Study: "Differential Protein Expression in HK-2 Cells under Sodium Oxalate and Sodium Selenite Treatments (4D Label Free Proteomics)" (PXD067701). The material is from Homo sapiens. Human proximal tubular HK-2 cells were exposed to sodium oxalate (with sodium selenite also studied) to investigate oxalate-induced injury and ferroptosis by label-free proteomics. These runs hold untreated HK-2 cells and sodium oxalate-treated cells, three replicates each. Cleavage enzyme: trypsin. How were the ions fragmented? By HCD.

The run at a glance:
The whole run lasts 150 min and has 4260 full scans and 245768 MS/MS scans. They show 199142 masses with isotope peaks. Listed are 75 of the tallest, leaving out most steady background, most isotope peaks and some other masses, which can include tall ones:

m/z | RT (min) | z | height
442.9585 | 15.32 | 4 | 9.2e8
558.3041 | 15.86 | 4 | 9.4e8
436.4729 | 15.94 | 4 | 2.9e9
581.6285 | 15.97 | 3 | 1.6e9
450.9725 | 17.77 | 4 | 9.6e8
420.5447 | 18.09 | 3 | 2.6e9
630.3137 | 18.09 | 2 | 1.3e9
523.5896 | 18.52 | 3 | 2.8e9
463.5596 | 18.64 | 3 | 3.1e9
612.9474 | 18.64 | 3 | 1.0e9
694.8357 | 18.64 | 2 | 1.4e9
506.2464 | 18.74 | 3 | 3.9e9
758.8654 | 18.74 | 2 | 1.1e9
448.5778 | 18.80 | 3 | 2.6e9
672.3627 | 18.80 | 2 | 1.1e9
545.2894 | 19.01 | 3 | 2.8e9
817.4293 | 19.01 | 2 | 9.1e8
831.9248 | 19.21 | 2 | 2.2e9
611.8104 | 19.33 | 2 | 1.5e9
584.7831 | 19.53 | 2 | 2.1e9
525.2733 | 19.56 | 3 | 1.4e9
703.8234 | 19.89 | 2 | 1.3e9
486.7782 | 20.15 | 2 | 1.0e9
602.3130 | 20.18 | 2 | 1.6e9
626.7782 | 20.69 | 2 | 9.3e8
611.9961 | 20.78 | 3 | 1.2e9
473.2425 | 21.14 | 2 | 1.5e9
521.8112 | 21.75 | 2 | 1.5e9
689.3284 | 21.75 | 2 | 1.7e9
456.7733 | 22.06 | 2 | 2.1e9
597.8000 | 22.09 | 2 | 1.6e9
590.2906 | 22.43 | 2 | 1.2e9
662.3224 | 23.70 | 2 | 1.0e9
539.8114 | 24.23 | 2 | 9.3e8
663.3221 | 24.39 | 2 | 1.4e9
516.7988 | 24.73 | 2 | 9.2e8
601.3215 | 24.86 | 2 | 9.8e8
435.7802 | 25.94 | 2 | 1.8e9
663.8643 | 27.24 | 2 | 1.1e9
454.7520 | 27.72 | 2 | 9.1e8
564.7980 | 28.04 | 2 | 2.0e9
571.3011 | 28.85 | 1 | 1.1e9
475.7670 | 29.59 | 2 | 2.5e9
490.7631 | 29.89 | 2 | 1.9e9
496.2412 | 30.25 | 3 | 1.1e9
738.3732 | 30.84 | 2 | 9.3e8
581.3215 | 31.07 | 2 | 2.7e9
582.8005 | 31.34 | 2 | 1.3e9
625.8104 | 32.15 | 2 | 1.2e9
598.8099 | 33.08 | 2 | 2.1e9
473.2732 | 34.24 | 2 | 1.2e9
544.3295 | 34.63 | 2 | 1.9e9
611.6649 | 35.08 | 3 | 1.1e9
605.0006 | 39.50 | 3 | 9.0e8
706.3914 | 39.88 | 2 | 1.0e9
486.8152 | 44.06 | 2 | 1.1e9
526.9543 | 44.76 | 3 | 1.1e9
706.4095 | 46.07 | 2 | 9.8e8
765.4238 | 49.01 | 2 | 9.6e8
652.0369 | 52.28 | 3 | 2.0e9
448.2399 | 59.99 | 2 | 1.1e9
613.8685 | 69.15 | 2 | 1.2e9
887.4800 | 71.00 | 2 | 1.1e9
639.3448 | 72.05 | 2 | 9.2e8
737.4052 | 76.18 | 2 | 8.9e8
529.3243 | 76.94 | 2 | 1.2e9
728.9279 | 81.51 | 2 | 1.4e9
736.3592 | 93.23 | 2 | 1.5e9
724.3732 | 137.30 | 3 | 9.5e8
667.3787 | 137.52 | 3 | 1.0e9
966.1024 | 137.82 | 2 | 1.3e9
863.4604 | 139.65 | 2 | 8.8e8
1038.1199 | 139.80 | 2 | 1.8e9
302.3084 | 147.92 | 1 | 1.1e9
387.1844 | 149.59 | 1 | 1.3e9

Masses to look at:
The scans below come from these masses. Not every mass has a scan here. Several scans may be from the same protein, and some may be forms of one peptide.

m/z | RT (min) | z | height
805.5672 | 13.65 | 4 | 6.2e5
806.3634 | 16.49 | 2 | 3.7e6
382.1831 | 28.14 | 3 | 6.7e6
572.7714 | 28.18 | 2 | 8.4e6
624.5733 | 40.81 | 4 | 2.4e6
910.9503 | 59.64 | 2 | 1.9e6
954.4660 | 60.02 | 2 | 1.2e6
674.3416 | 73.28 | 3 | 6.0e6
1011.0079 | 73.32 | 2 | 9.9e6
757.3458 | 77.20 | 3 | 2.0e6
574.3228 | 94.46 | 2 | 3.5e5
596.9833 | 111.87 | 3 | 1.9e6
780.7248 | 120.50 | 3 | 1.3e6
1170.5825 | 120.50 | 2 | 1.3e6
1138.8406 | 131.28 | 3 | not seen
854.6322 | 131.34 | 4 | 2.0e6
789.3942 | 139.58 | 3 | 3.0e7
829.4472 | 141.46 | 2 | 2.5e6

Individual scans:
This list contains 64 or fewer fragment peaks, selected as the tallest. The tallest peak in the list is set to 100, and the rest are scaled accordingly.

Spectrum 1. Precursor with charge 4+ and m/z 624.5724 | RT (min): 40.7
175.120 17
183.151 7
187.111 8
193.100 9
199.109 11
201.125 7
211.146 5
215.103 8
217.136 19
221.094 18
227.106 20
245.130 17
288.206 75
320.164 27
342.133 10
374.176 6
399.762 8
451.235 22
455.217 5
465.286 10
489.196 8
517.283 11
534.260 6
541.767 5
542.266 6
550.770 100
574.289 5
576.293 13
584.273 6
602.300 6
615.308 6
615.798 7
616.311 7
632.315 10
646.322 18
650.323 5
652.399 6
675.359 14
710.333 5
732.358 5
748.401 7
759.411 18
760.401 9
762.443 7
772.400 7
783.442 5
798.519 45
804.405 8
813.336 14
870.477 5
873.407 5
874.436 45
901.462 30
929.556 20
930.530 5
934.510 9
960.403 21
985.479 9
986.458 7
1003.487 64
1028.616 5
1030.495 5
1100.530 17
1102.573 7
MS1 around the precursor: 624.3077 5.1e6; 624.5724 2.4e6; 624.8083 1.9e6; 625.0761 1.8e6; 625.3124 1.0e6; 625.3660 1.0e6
Ion assignments: 901.46 y7, 451.24 y7++, 175.12 y1, 675.36 y5, 576.29 y4, 804.41 y6, 183.15 a2, 542.27 y9-H2O++, 1030.50 y8, 211.15 b2
Interpretation: IPPNYHTPPYLTAEPEVTYHR
Estimated confidence: fairly high, 90%
Runners-up: nothing close

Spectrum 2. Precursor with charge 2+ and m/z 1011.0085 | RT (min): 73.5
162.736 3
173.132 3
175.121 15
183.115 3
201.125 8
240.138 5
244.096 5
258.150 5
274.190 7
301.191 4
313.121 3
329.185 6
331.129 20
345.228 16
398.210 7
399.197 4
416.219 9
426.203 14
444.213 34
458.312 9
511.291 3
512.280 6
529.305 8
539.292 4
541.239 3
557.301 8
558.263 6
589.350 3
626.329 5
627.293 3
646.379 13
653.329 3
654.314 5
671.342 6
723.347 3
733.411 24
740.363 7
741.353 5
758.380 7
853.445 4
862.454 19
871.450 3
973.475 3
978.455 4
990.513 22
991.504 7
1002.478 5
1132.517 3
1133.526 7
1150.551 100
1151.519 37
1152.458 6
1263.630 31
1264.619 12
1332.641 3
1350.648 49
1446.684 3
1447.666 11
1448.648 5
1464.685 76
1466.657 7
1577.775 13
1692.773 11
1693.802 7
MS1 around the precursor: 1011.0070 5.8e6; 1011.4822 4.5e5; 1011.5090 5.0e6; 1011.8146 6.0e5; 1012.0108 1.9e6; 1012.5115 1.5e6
Ion assignments: 1150.55 y10, 1464.69 y13, 1350.65 y12, 444.21 b5, 1263.63 y11, 733.41 y7, 990.51 y9, 331.13 internal-SGAD, 862.45 y8, 345.23 y3, 175.12 y1, 426.20 b5-H2O, 646.38 y6, 1577.78 y14, 1447.67 y13-NH3, 458.31 y4, 416.22 a5, 201.13 b2, 557.30 b6, 529.31 a6, 274.19 y2, 740.36 b8-H2O, 758.38 b8, 1133.53 y10-NH3, 329.19 b4, 671.34 b7, 1002.48 parent-NH3++, 258.15 b3, 240.14 b3-H2O, 654.31 b7-NH3, 741.35 b8-NH3, 244.10 internal-GAD, 301.19 a4, 539.29 b6-H2O, 853.45 b9-H2O, 1132.52 y10-H2O, 653.33 b7-H2O, 871.45 b9, 589.35 y5, 1332.64 y12-H2O, 1446.68 y13-H2O, 973.48 y9-NH3, 183.12 b2-H2O, 173.13 a2
Interpretation: ISGADINSIC(+57.02)QESGMLAVR
Estimated confidence: high, 99%
Runners-up: nothing close

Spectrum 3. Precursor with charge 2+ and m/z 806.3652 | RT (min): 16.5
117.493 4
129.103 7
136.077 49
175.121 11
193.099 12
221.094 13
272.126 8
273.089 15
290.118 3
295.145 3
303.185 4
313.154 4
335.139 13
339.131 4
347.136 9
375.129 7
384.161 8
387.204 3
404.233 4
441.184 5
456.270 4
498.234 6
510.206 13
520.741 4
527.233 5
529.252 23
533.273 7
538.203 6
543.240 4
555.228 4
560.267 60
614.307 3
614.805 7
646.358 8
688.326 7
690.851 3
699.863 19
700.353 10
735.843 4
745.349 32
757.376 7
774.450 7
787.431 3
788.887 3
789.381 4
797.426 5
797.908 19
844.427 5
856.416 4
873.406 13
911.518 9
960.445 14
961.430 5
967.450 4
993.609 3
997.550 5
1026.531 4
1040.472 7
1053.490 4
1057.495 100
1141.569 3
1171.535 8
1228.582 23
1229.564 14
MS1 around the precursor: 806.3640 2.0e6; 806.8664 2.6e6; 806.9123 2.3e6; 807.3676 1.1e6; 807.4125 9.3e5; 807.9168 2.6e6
Ion assignments: 1057.50 y9, 560.27 y4, 136.08 Y immonium, 745.35 y6, 529.25 y9++, 960.45 y8, 221.09 b2, 335.14 internal-YGN, 873.41 y7, 193.10 a2, 175.12 y1, 384.16 b3, 1171.54 y10, 1040.47 y9-NH3, 688.33 y5, 498.23 internal-PSQGQ, 538.20 b5-NH3, 527.23 a5, 441.18 b4, 313.15 internal-PSQ, 543.24 y4-NH3, 303.19 y2, 520.74 y9-NH3++, 555.23 b5, 295.15 internal-PSQ-H2O
Interpretation: GYYGNPSQGQPC(+57.02)QR
Estimated confidence: high, 99%
Runners-up: nothing close

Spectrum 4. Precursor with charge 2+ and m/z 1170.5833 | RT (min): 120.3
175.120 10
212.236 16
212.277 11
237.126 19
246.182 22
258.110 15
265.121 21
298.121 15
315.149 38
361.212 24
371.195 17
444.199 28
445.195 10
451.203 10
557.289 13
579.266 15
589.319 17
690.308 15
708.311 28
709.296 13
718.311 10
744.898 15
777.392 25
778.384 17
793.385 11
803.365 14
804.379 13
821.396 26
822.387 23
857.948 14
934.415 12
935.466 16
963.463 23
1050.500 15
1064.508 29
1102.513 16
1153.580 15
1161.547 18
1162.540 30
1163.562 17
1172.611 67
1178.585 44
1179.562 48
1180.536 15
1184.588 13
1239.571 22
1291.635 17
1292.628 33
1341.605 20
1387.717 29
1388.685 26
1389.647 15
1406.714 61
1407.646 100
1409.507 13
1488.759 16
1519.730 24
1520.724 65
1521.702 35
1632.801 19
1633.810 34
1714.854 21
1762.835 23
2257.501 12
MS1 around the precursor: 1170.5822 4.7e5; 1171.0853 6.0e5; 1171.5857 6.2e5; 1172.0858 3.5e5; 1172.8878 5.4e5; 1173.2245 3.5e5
Ion assignments: 1633.81 y15 13C, 1064.51 y10, 708.31 b5, 821.40 b6, 777.39 y7, 1519.73 y14, 361.21 y3, 963.46 y9, 246.18 y2, 265.12 b2, 1632.80 y15, 237.13 a2, 1161.55 parent-H2O++, 371.20 internal-QEL, 589.32 y5, 1291.64 y12, 579.27 b4, 1389.65 y13-NH3, 803.37 b6-H2O, 793.39 a6, 445.20 internal-TDID, 451.20 b3
Interpretation: TYWQELIDLNTGESTDIDVK
Estimated confidence: high, 99%
Runners-up: nothing close

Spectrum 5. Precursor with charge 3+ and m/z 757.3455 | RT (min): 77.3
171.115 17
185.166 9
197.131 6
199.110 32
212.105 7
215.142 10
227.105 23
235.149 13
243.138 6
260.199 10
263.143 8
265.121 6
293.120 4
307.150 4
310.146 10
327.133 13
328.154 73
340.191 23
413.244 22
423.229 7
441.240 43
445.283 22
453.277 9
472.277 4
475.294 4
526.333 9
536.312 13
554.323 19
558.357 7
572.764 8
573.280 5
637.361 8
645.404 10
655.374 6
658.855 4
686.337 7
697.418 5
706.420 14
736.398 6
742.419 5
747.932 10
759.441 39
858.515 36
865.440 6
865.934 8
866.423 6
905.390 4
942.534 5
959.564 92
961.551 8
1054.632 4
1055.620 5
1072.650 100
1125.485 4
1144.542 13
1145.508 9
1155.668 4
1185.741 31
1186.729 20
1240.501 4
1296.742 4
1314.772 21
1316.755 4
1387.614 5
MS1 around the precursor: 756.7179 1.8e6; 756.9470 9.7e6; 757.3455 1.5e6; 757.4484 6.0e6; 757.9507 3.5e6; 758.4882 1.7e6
Ion assignments: 263.14 b2, 865.44 b7-H2O, 866.42 b7-NH3, 905.39 y8, 1125.49 y10, 1240.50 y11
Interpretation: YVLYMVNFDGYSAC(+57.02)DHTSK
Estimated confidence: low, 60%
Runners-up: nothing close

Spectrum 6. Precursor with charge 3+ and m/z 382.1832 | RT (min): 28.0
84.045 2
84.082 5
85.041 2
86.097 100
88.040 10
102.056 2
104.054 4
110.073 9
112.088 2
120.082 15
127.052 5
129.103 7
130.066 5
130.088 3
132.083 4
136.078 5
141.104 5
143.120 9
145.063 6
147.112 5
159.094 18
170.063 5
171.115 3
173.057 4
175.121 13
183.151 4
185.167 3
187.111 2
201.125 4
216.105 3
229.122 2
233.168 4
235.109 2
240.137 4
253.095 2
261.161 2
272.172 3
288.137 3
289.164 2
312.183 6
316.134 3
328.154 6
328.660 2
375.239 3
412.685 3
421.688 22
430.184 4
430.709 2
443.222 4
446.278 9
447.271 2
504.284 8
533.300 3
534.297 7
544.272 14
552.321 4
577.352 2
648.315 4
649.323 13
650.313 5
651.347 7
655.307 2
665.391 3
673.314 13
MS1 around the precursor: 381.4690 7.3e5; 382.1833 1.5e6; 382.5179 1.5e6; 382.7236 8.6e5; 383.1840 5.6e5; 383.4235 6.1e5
Ion assignments: 86.10 L/I immonium, 421.69 y6-NH3++, 159.09 W immonium, 544.27 y4, 673.31 y5, 175.12 y1, 88.04 a1, 110.07 H immonium, 143.12 internal-GL-CO, 312.18 y2, 145.06 a2, 328.15 y5-H2O++, 104.05 M immonium, 443.22 y3, 173.06 b2, 171.12 internal-GL, 316.13 internal-WE, 288.14 internal-WE-CO, 102.06 E immonium, 655.31 y5-H2O, 112.09 R-NH3 immonium, 84.05 E-H2O immonium
Interpretation: DGLWETMHR
Estimated confidence: high, 99%
Runners-up: nothing close

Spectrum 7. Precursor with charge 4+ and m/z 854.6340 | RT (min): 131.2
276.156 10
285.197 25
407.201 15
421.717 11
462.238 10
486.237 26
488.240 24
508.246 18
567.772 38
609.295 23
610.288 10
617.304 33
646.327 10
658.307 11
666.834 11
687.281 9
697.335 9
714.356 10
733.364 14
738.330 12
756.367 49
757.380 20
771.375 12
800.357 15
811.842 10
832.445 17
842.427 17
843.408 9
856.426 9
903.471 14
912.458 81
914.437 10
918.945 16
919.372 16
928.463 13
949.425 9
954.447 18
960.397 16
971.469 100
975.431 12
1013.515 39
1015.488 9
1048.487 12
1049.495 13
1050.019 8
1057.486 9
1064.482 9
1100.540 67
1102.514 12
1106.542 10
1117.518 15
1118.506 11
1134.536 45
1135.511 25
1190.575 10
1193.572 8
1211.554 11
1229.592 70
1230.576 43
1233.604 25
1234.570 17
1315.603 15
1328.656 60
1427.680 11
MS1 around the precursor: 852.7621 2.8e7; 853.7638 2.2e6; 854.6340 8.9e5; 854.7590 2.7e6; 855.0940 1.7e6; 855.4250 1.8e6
Ion assignments: 488.24 y4, 960.40 b8, 1315.60 y11, 800.36 b7, 975.43 y16++, 811.84 y13++
Interpretation: GDYHIDVC(+57.02)INDYLDVFC(+57.02)PHYEDSVPEDK selected as M+1
Estimated confidence: low, 55%
Runners-up: nothing close

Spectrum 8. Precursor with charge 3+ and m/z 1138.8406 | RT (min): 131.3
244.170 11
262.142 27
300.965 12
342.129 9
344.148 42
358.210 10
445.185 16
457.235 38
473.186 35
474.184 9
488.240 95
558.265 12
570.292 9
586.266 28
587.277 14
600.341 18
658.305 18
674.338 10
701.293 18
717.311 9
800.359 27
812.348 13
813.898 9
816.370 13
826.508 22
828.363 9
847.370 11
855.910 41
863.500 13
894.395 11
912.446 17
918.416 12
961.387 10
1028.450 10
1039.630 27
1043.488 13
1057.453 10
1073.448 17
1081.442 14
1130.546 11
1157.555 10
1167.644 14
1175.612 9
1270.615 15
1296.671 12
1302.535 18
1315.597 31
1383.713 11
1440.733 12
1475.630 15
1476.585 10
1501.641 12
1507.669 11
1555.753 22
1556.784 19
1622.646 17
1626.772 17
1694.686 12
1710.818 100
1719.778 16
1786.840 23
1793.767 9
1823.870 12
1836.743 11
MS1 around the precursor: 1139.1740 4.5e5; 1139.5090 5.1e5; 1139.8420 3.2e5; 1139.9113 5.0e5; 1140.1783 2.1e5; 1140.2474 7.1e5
Ion assignments: 488.24 y4, 473.19 b4, 1315.60 y11, 586.27 b5, 800.36 b7, 262.14 y2, 1302.54 b11, 701.29 b6, 658.31 y11++, 445.19 a4, 1475.63 y12, 918.42 y8, 847.37 b14++, 674.34 y6, 570.29 y5-NH3
Interpretation: GDYHIDVC(+57.02)INDYLDVFC(+57.02)PHYEDSVPEDK
Estimated confidence: fairly high, 90%
Runners-up: nothing close

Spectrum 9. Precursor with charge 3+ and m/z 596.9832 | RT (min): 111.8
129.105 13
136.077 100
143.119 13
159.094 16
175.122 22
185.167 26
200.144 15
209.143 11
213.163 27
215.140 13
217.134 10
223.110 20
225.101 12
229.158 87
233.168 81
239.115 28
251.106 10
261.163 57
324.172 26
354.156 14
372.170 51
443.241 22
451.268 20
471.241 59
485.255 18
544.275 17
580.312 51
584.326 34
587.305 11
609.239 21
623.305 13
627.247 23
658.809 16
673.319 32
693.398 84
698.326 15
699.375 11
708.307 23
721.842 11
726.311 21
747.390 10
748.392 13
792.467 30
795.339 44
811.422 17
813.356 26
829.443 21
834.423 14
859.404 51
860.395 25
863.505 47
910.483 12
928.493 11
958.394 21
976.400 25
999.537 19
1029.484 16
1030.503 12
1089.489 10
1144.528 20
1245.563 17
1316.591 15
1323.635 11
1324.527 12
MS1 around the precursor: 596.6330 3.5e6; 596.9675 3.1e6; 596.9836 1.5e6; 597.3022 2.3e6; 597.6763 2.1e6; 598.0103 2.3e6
Against scan 6, this peptide measures about 644.40 Da heavier. The peaks in common include scan 6's y1, y4 and y5.
Ion assignments: 233.17 a2, 261.16 b2, 859.40 y6, 673.32 y5, 175.12 y1, 1144.53 y9, 1245.56 y10, 544.28 y4, 1029.48 y8, 159.09 W immonium, 658.81 y11++, 1316.59 y11, 623.31 y10++
Interpretation: FLVLATDGLWETMHR
Estimated confidence: high, 99%
Runners-up: nothing close
Likely also present: EISKEELVAVLELYR [z=3] - 451.27 y3, 580.31 y4, 693.40 y5, 792.47 y6, 829.44 b7, 863.51 y7

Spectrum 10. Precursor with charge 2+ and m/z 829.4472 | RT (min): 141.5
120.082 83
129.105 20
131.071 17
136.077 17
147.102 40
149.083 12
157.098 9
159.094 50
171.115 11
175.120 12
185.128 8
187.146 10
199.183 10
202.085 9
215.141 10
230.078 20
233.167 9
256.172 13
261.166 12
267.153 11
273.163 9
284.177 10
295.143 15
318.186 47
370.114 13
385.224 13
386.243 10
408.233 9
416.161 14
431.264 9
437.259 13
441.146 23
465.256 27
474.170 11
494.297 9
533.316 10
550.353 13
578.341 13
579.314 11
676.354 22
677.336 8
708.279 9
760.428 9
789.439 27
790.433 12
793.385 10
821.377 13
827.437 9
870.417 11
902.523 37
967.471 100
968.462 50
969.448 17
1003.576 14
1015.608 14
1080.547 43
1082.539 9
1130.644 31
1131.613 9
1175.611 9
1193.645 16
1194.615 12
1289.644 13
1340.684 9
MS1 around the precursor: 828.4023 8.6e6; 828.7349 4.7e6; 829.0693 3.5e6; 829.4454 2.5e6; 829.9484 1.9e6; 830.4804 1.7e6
Ion assignments: 967.47 y8, 120.08 F immonium, 318.19 b3, 1080.55 y9, 465.26 b4, 129.11 y1-H2O, 1193.65 y10, 437.26 a4, 578.34 b5, 171.12 b2, 474.17 internal-PC(+57.02)TD, 870.42 y7, 408.23 internal-LFF, 494.30 y4, 1340.68 y11, 1175.61 y10-H2O, 708.28 internal-PC(+57.02)TDSF
Interpretation: GLFFILPC(+57.02)TDSFIK
Estimated confidence: high, 99%
Runners-up: nothing close

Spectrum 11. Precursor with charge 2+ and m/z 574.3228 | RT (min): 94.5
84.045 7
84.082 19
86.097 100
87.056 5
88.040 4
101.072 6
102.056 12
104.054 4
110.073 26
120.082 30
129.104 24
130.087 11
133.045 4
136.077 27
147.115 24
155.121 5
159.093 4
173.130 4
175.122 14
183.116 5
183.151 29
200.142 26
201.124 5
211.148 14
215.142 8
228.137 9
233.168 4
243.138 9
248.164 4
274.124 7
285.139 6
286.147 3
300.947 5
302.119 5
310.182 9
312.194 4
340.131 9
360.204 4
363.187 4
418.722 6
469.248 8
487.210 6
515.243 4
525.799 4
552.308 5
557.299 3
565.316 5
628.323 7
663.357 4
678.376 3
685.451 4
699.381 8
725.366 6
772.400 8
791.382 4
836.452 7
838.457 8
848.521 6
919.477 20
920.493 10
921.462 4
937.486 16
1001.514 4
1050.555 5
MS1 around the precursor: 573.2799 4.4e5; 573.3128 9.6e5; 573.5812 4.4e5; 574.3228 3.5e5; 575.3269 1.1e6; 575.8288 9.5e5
Ion assignments: 86.10 L/I immonium, 120.08 F immonium, 183.15 a2, 136.08 Y immonium, 110.07 H immonium, 129.10 y1-H2O, 147.12 y1, 919.48 y7-H2O, 84.08 K-NH3 immonium, 937.49 y7, 211.15 b2, 102.06 E immonium, 130.09 y1-NH3, 310.18 y2, 243.14 internal-EL, 215.14 internal-LT, 699.38 y5, 838.46 b7, 469.25 y7++, 84.05 E-H2O immonium, 836.45 y6, 725.37 b6, 285.14 internal-HF, 418.72 y6++, 552.31 y4, 565.32 parent-H2O++, 1050.56 y8, 363.19 b6++, 312.19 b3, 1001.51 b8, 525.80 y8++
Interpretation: PLTHFELYK
Estimated confidence: fairly high, 90%
Runners-up: nothing close

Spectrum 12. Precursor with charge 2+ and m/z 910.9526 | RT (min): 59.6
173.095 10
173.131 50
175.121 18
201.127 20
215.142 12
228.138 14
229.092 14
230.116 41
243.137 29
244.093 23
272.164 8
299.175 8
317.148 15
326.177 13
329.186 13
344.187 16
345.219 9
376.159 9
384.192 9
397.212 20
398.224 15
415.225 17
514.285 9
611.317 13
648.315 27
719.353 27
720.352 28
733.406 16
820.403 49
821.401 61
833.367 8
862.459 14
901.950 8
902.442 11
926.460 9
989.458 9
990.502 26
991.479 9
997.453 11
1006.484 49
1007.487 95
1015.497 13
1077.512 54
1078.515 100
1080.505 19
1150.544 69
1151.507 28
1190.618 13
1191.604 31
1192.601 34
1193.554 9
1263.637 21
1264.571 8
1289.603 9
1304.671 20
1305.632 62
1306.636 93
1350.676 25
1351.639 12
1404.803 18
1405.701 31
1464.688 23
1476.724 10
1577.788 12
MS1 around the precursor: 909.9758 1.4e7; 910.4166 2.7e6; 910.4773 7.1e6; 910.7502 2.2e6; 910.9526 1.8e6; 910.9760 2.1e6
Against scan 2, the neutral mass is about 200.11 Da lighter. The peaks in common include scan 2's y7, y8, y9, y10, y11, y12, y13 and y14.
Ion assignments: 1150.54 y10, 990.50 y9, 1350.68 y12, 1464.69 y13, 244.09 b3, 1263.64 y11, 175.12 y1, 733.41 y7, 862.46 y8, 1577.79 y14, 902.44 parent-NH3++, 345.22 y3, 901.95 parent-H2O++
Interpretation: GADINSIC(+57.02)QESGMLAVR
Estimated confidence: high, 99%
Runners-up: nothing close

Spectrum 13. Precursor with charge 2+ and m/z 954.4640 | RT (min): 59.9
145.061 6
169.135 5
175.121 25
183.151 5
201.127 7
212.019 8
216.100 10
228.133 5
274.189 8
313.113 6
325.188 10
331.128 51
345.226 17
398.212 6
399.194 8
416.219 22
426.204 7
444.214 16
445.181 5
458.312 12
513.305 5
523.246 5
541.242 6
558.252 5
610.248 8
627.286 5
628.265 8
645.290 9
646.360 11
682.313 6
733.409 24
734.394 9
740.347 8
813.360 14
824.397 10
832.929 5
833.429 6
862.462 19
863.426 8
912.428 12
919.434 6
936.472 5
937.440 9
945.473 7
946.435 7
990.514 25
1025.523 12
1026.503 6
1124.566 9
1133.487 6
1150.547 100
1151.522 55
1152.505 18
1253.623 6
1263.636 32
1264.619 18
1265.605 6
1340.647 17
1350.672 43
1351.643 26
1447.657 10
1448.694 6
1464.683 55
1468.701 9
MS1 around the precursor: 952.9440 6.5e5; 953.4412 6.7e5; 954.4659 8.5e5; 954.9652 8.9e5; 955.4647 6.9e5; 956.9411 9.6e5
Compared with scan 12, the neutral mass is about 87.02 Da heavier. Shared peaks include scan 12's y3, y7, y8, y9, y10, y11, y12 and y13.
Ion assignments: 1150.55 y10, 1464.68 y13, 331.13 b4, 1350.67 y12, 1263.64 y11, 990.51 y9, 175.12 y1, 733.41 y7, 416.22 a5, 862.46 y8, 345.23 y3, 444.21 b5, 458.31 y4, 1447.66 y13-NH3, 216.10 b3, 645.29 b7, 274.19 y2, 628.27 b7-NH3, 426.20 b5-H2O, 201.13 internal-SI, 945.47 parent-H2O++, 145.06 b2, 313.11 b4-H2O, 541.24 b6-NH3, 627.29 b7-H2O, 558.25 b6
Interpretation: SGADINSIC(+57.02)QESGMLAVR
Estimated confidence: high, 99%
Runners-up: nothing close

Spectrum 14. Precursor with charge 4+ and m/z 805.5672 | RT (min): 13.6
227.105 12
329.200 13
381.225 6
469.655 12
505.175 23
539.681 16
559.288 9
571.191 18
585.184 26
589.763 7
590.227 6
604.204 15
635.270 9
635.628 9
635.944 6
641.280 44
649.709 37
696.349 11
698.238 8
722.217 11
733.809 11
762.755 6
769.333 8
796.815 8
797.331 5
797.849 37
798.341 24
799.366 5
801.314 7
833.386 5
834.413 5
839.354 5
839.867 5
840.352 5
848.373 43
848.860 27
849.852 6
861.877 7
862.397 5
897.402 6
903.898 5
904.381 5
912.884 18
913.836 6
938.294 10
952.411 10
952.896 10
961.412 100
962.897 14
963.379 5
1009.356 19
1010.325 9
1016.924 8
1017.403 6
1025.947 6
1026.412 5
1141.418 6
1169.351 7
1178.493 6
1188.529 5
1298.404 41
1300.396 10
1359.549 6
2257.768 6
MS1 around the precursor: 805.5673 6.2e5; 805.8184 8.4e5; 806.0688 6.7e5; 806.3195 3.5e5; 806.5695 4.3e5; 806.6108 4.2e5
Ion assignments: 961.41 y17++, 641.28 y17+++, 848.37 y15++, 1298.40 b11, 797.85 y14++, 649.71 b11++, 585.18 b10++, 505.18 b9++, 912.88 y16++, 329.20 y3, 469.66 b8++, 227.11 internal-EP, 733.81 y12++, 722.22 b6, 696.35 y6, 952.90 y17-NH3++, 938.29 b8, 952.41 y17-H2O++, 559.29 y5, 1016.92 y18-H2O++, 769.33 y13++, 698.24 b12++, 1169.35 b10, 801.31 parent-NH3++++, 589.76 y10++, 1017.40 y18-NH3++, 1025.95 y18++, 762.76 b13++, 904.38 y16-NH3++, 839.35 y15-H2O++
Interpretation: C(+39.99)SC(+57.02)HGHSEAC(+57.02)EPETGAC(+57.02)QGC(+57.02)QHHTEGPR
Estimated confidence: medium, 70%
Runners-up: nothing close

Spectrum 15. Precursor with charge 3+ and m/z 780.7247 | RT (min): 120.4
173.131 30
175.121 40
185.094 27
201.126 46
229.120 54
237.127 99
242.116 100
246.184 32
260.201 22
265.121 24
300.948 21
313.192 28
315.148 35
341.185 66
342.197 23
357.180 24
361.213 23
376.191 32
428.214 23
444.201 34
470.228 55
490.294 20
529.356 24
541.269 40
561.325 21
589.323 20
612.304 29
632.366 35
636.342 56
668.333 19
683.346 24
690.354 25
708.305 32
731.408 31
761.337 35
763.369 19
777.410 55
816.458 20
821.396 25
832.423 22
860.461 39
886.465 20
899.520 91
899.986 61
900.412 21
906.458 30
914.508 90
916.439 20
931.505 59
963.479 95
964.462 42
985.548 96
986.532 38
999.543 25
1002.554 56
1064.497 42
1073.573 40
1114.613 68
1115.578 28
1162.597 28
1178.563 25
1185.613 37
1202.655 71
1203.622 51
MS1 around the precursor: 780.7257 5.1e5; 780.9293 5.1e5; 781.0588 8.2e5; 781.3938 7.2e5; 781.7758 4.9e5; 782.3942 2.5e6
The same neutral mass as scan 4, in a different charge state and at about the same time. Shared peaks include scan 4's b5, b6, y2, y3, y5, y7, y9 and y10.
Ion assignments: 237.13 a2, 963.48 y9, 777.41 y7, 1064.50 y10, 708.31 b5, 246.18 y2, 906.46 y8, 1162.60 b9, 1178.56 y11, 821.40 b6, 265.12 b2, 361.21 y3, 589.32 y5
Interpretation: TYWQELIDLNTGESTDIDVK
Estimated confidence: high, 99%
Runners-up: nothing close

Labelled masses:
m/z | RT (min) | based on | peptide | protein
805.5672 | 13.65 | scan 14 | C(+39.99)SC(+57.02)HGHSEAC(+57.02)EPETGAC(+57.02)QGC(+57.02)QHHTEGPR (uncertain) | HSPG2, if the peptide is right
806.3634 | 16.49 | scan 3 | GYYGNPSQGQPC(+57.02)QR | HSPG2
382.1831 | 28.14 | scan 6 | DGLWETMHR | PDP1
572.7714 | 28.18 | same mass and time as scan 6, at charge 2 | DGLWETMHR | PDP1
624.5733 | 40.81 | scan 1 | IPPNYHTPPYLTAEPEVTYHR | PDP1
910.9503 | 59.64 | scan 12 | GADINSIC(+57.02)QESGMLAVR | PSMC4
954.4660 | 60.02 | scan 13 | SGADINSIC(+57.02)QESGMLAVR | PSMC4
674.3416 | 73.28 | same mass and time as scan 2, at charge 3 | ISGADINSIC(+57.02)QESGMLAVR | PSMC4
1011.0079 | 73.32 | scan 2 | ISGADINSIC(+57.02)QESGMLAVR | PSMC4
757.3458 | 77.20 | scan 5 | YVLYMVNFDGYSAC(+57.02)DHTSK (uncertain) | EFNA5, if the peptide is right
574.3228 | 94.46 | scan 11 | PLTHFELYK | PSMC4
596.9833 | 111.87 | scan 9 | FLVLATDGLWETMHR | PDP1
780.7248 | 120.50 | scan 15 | TYWQELIDLNTGESTDIDVK | PDP1
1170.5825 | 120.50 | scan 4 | TYWQELIDLNTGESTDIDVK | PDP1
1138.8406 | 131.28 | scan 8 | GDYHIDVC(+57.02)INDYLDVFC(+57.02)PHYEDSVPEDK | EFNA5
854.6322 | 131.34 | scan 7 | GDYHIDVC(+57.02)INDYLDVFC(+57.02)PHYEDSVPEDK selected as M+1 (uncertain) | EFNA5, if the peptide is right
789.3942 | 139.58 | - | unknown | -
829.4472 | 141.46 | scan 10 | GLFFILPC(+57.02)TDSFIK | STOM

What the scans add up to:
- Scans 1, 4, 6, 9 and 15: 4 peptides of [Pyruvate dehydrogenase [acetyl-transferring]]-phosphatase 1, mitochondrial (PDP1, Q9P0J1). These scans cover residues 214-233, 385-405 and 412-426 of its 537 residues.
- Scans 2, 11, 12 and 13: 4 peptides of 26S proteasome regulatory subunit 6B (PSMC4, P43686). These scans cover residues 184-192 and 370-388 of its 418 residues.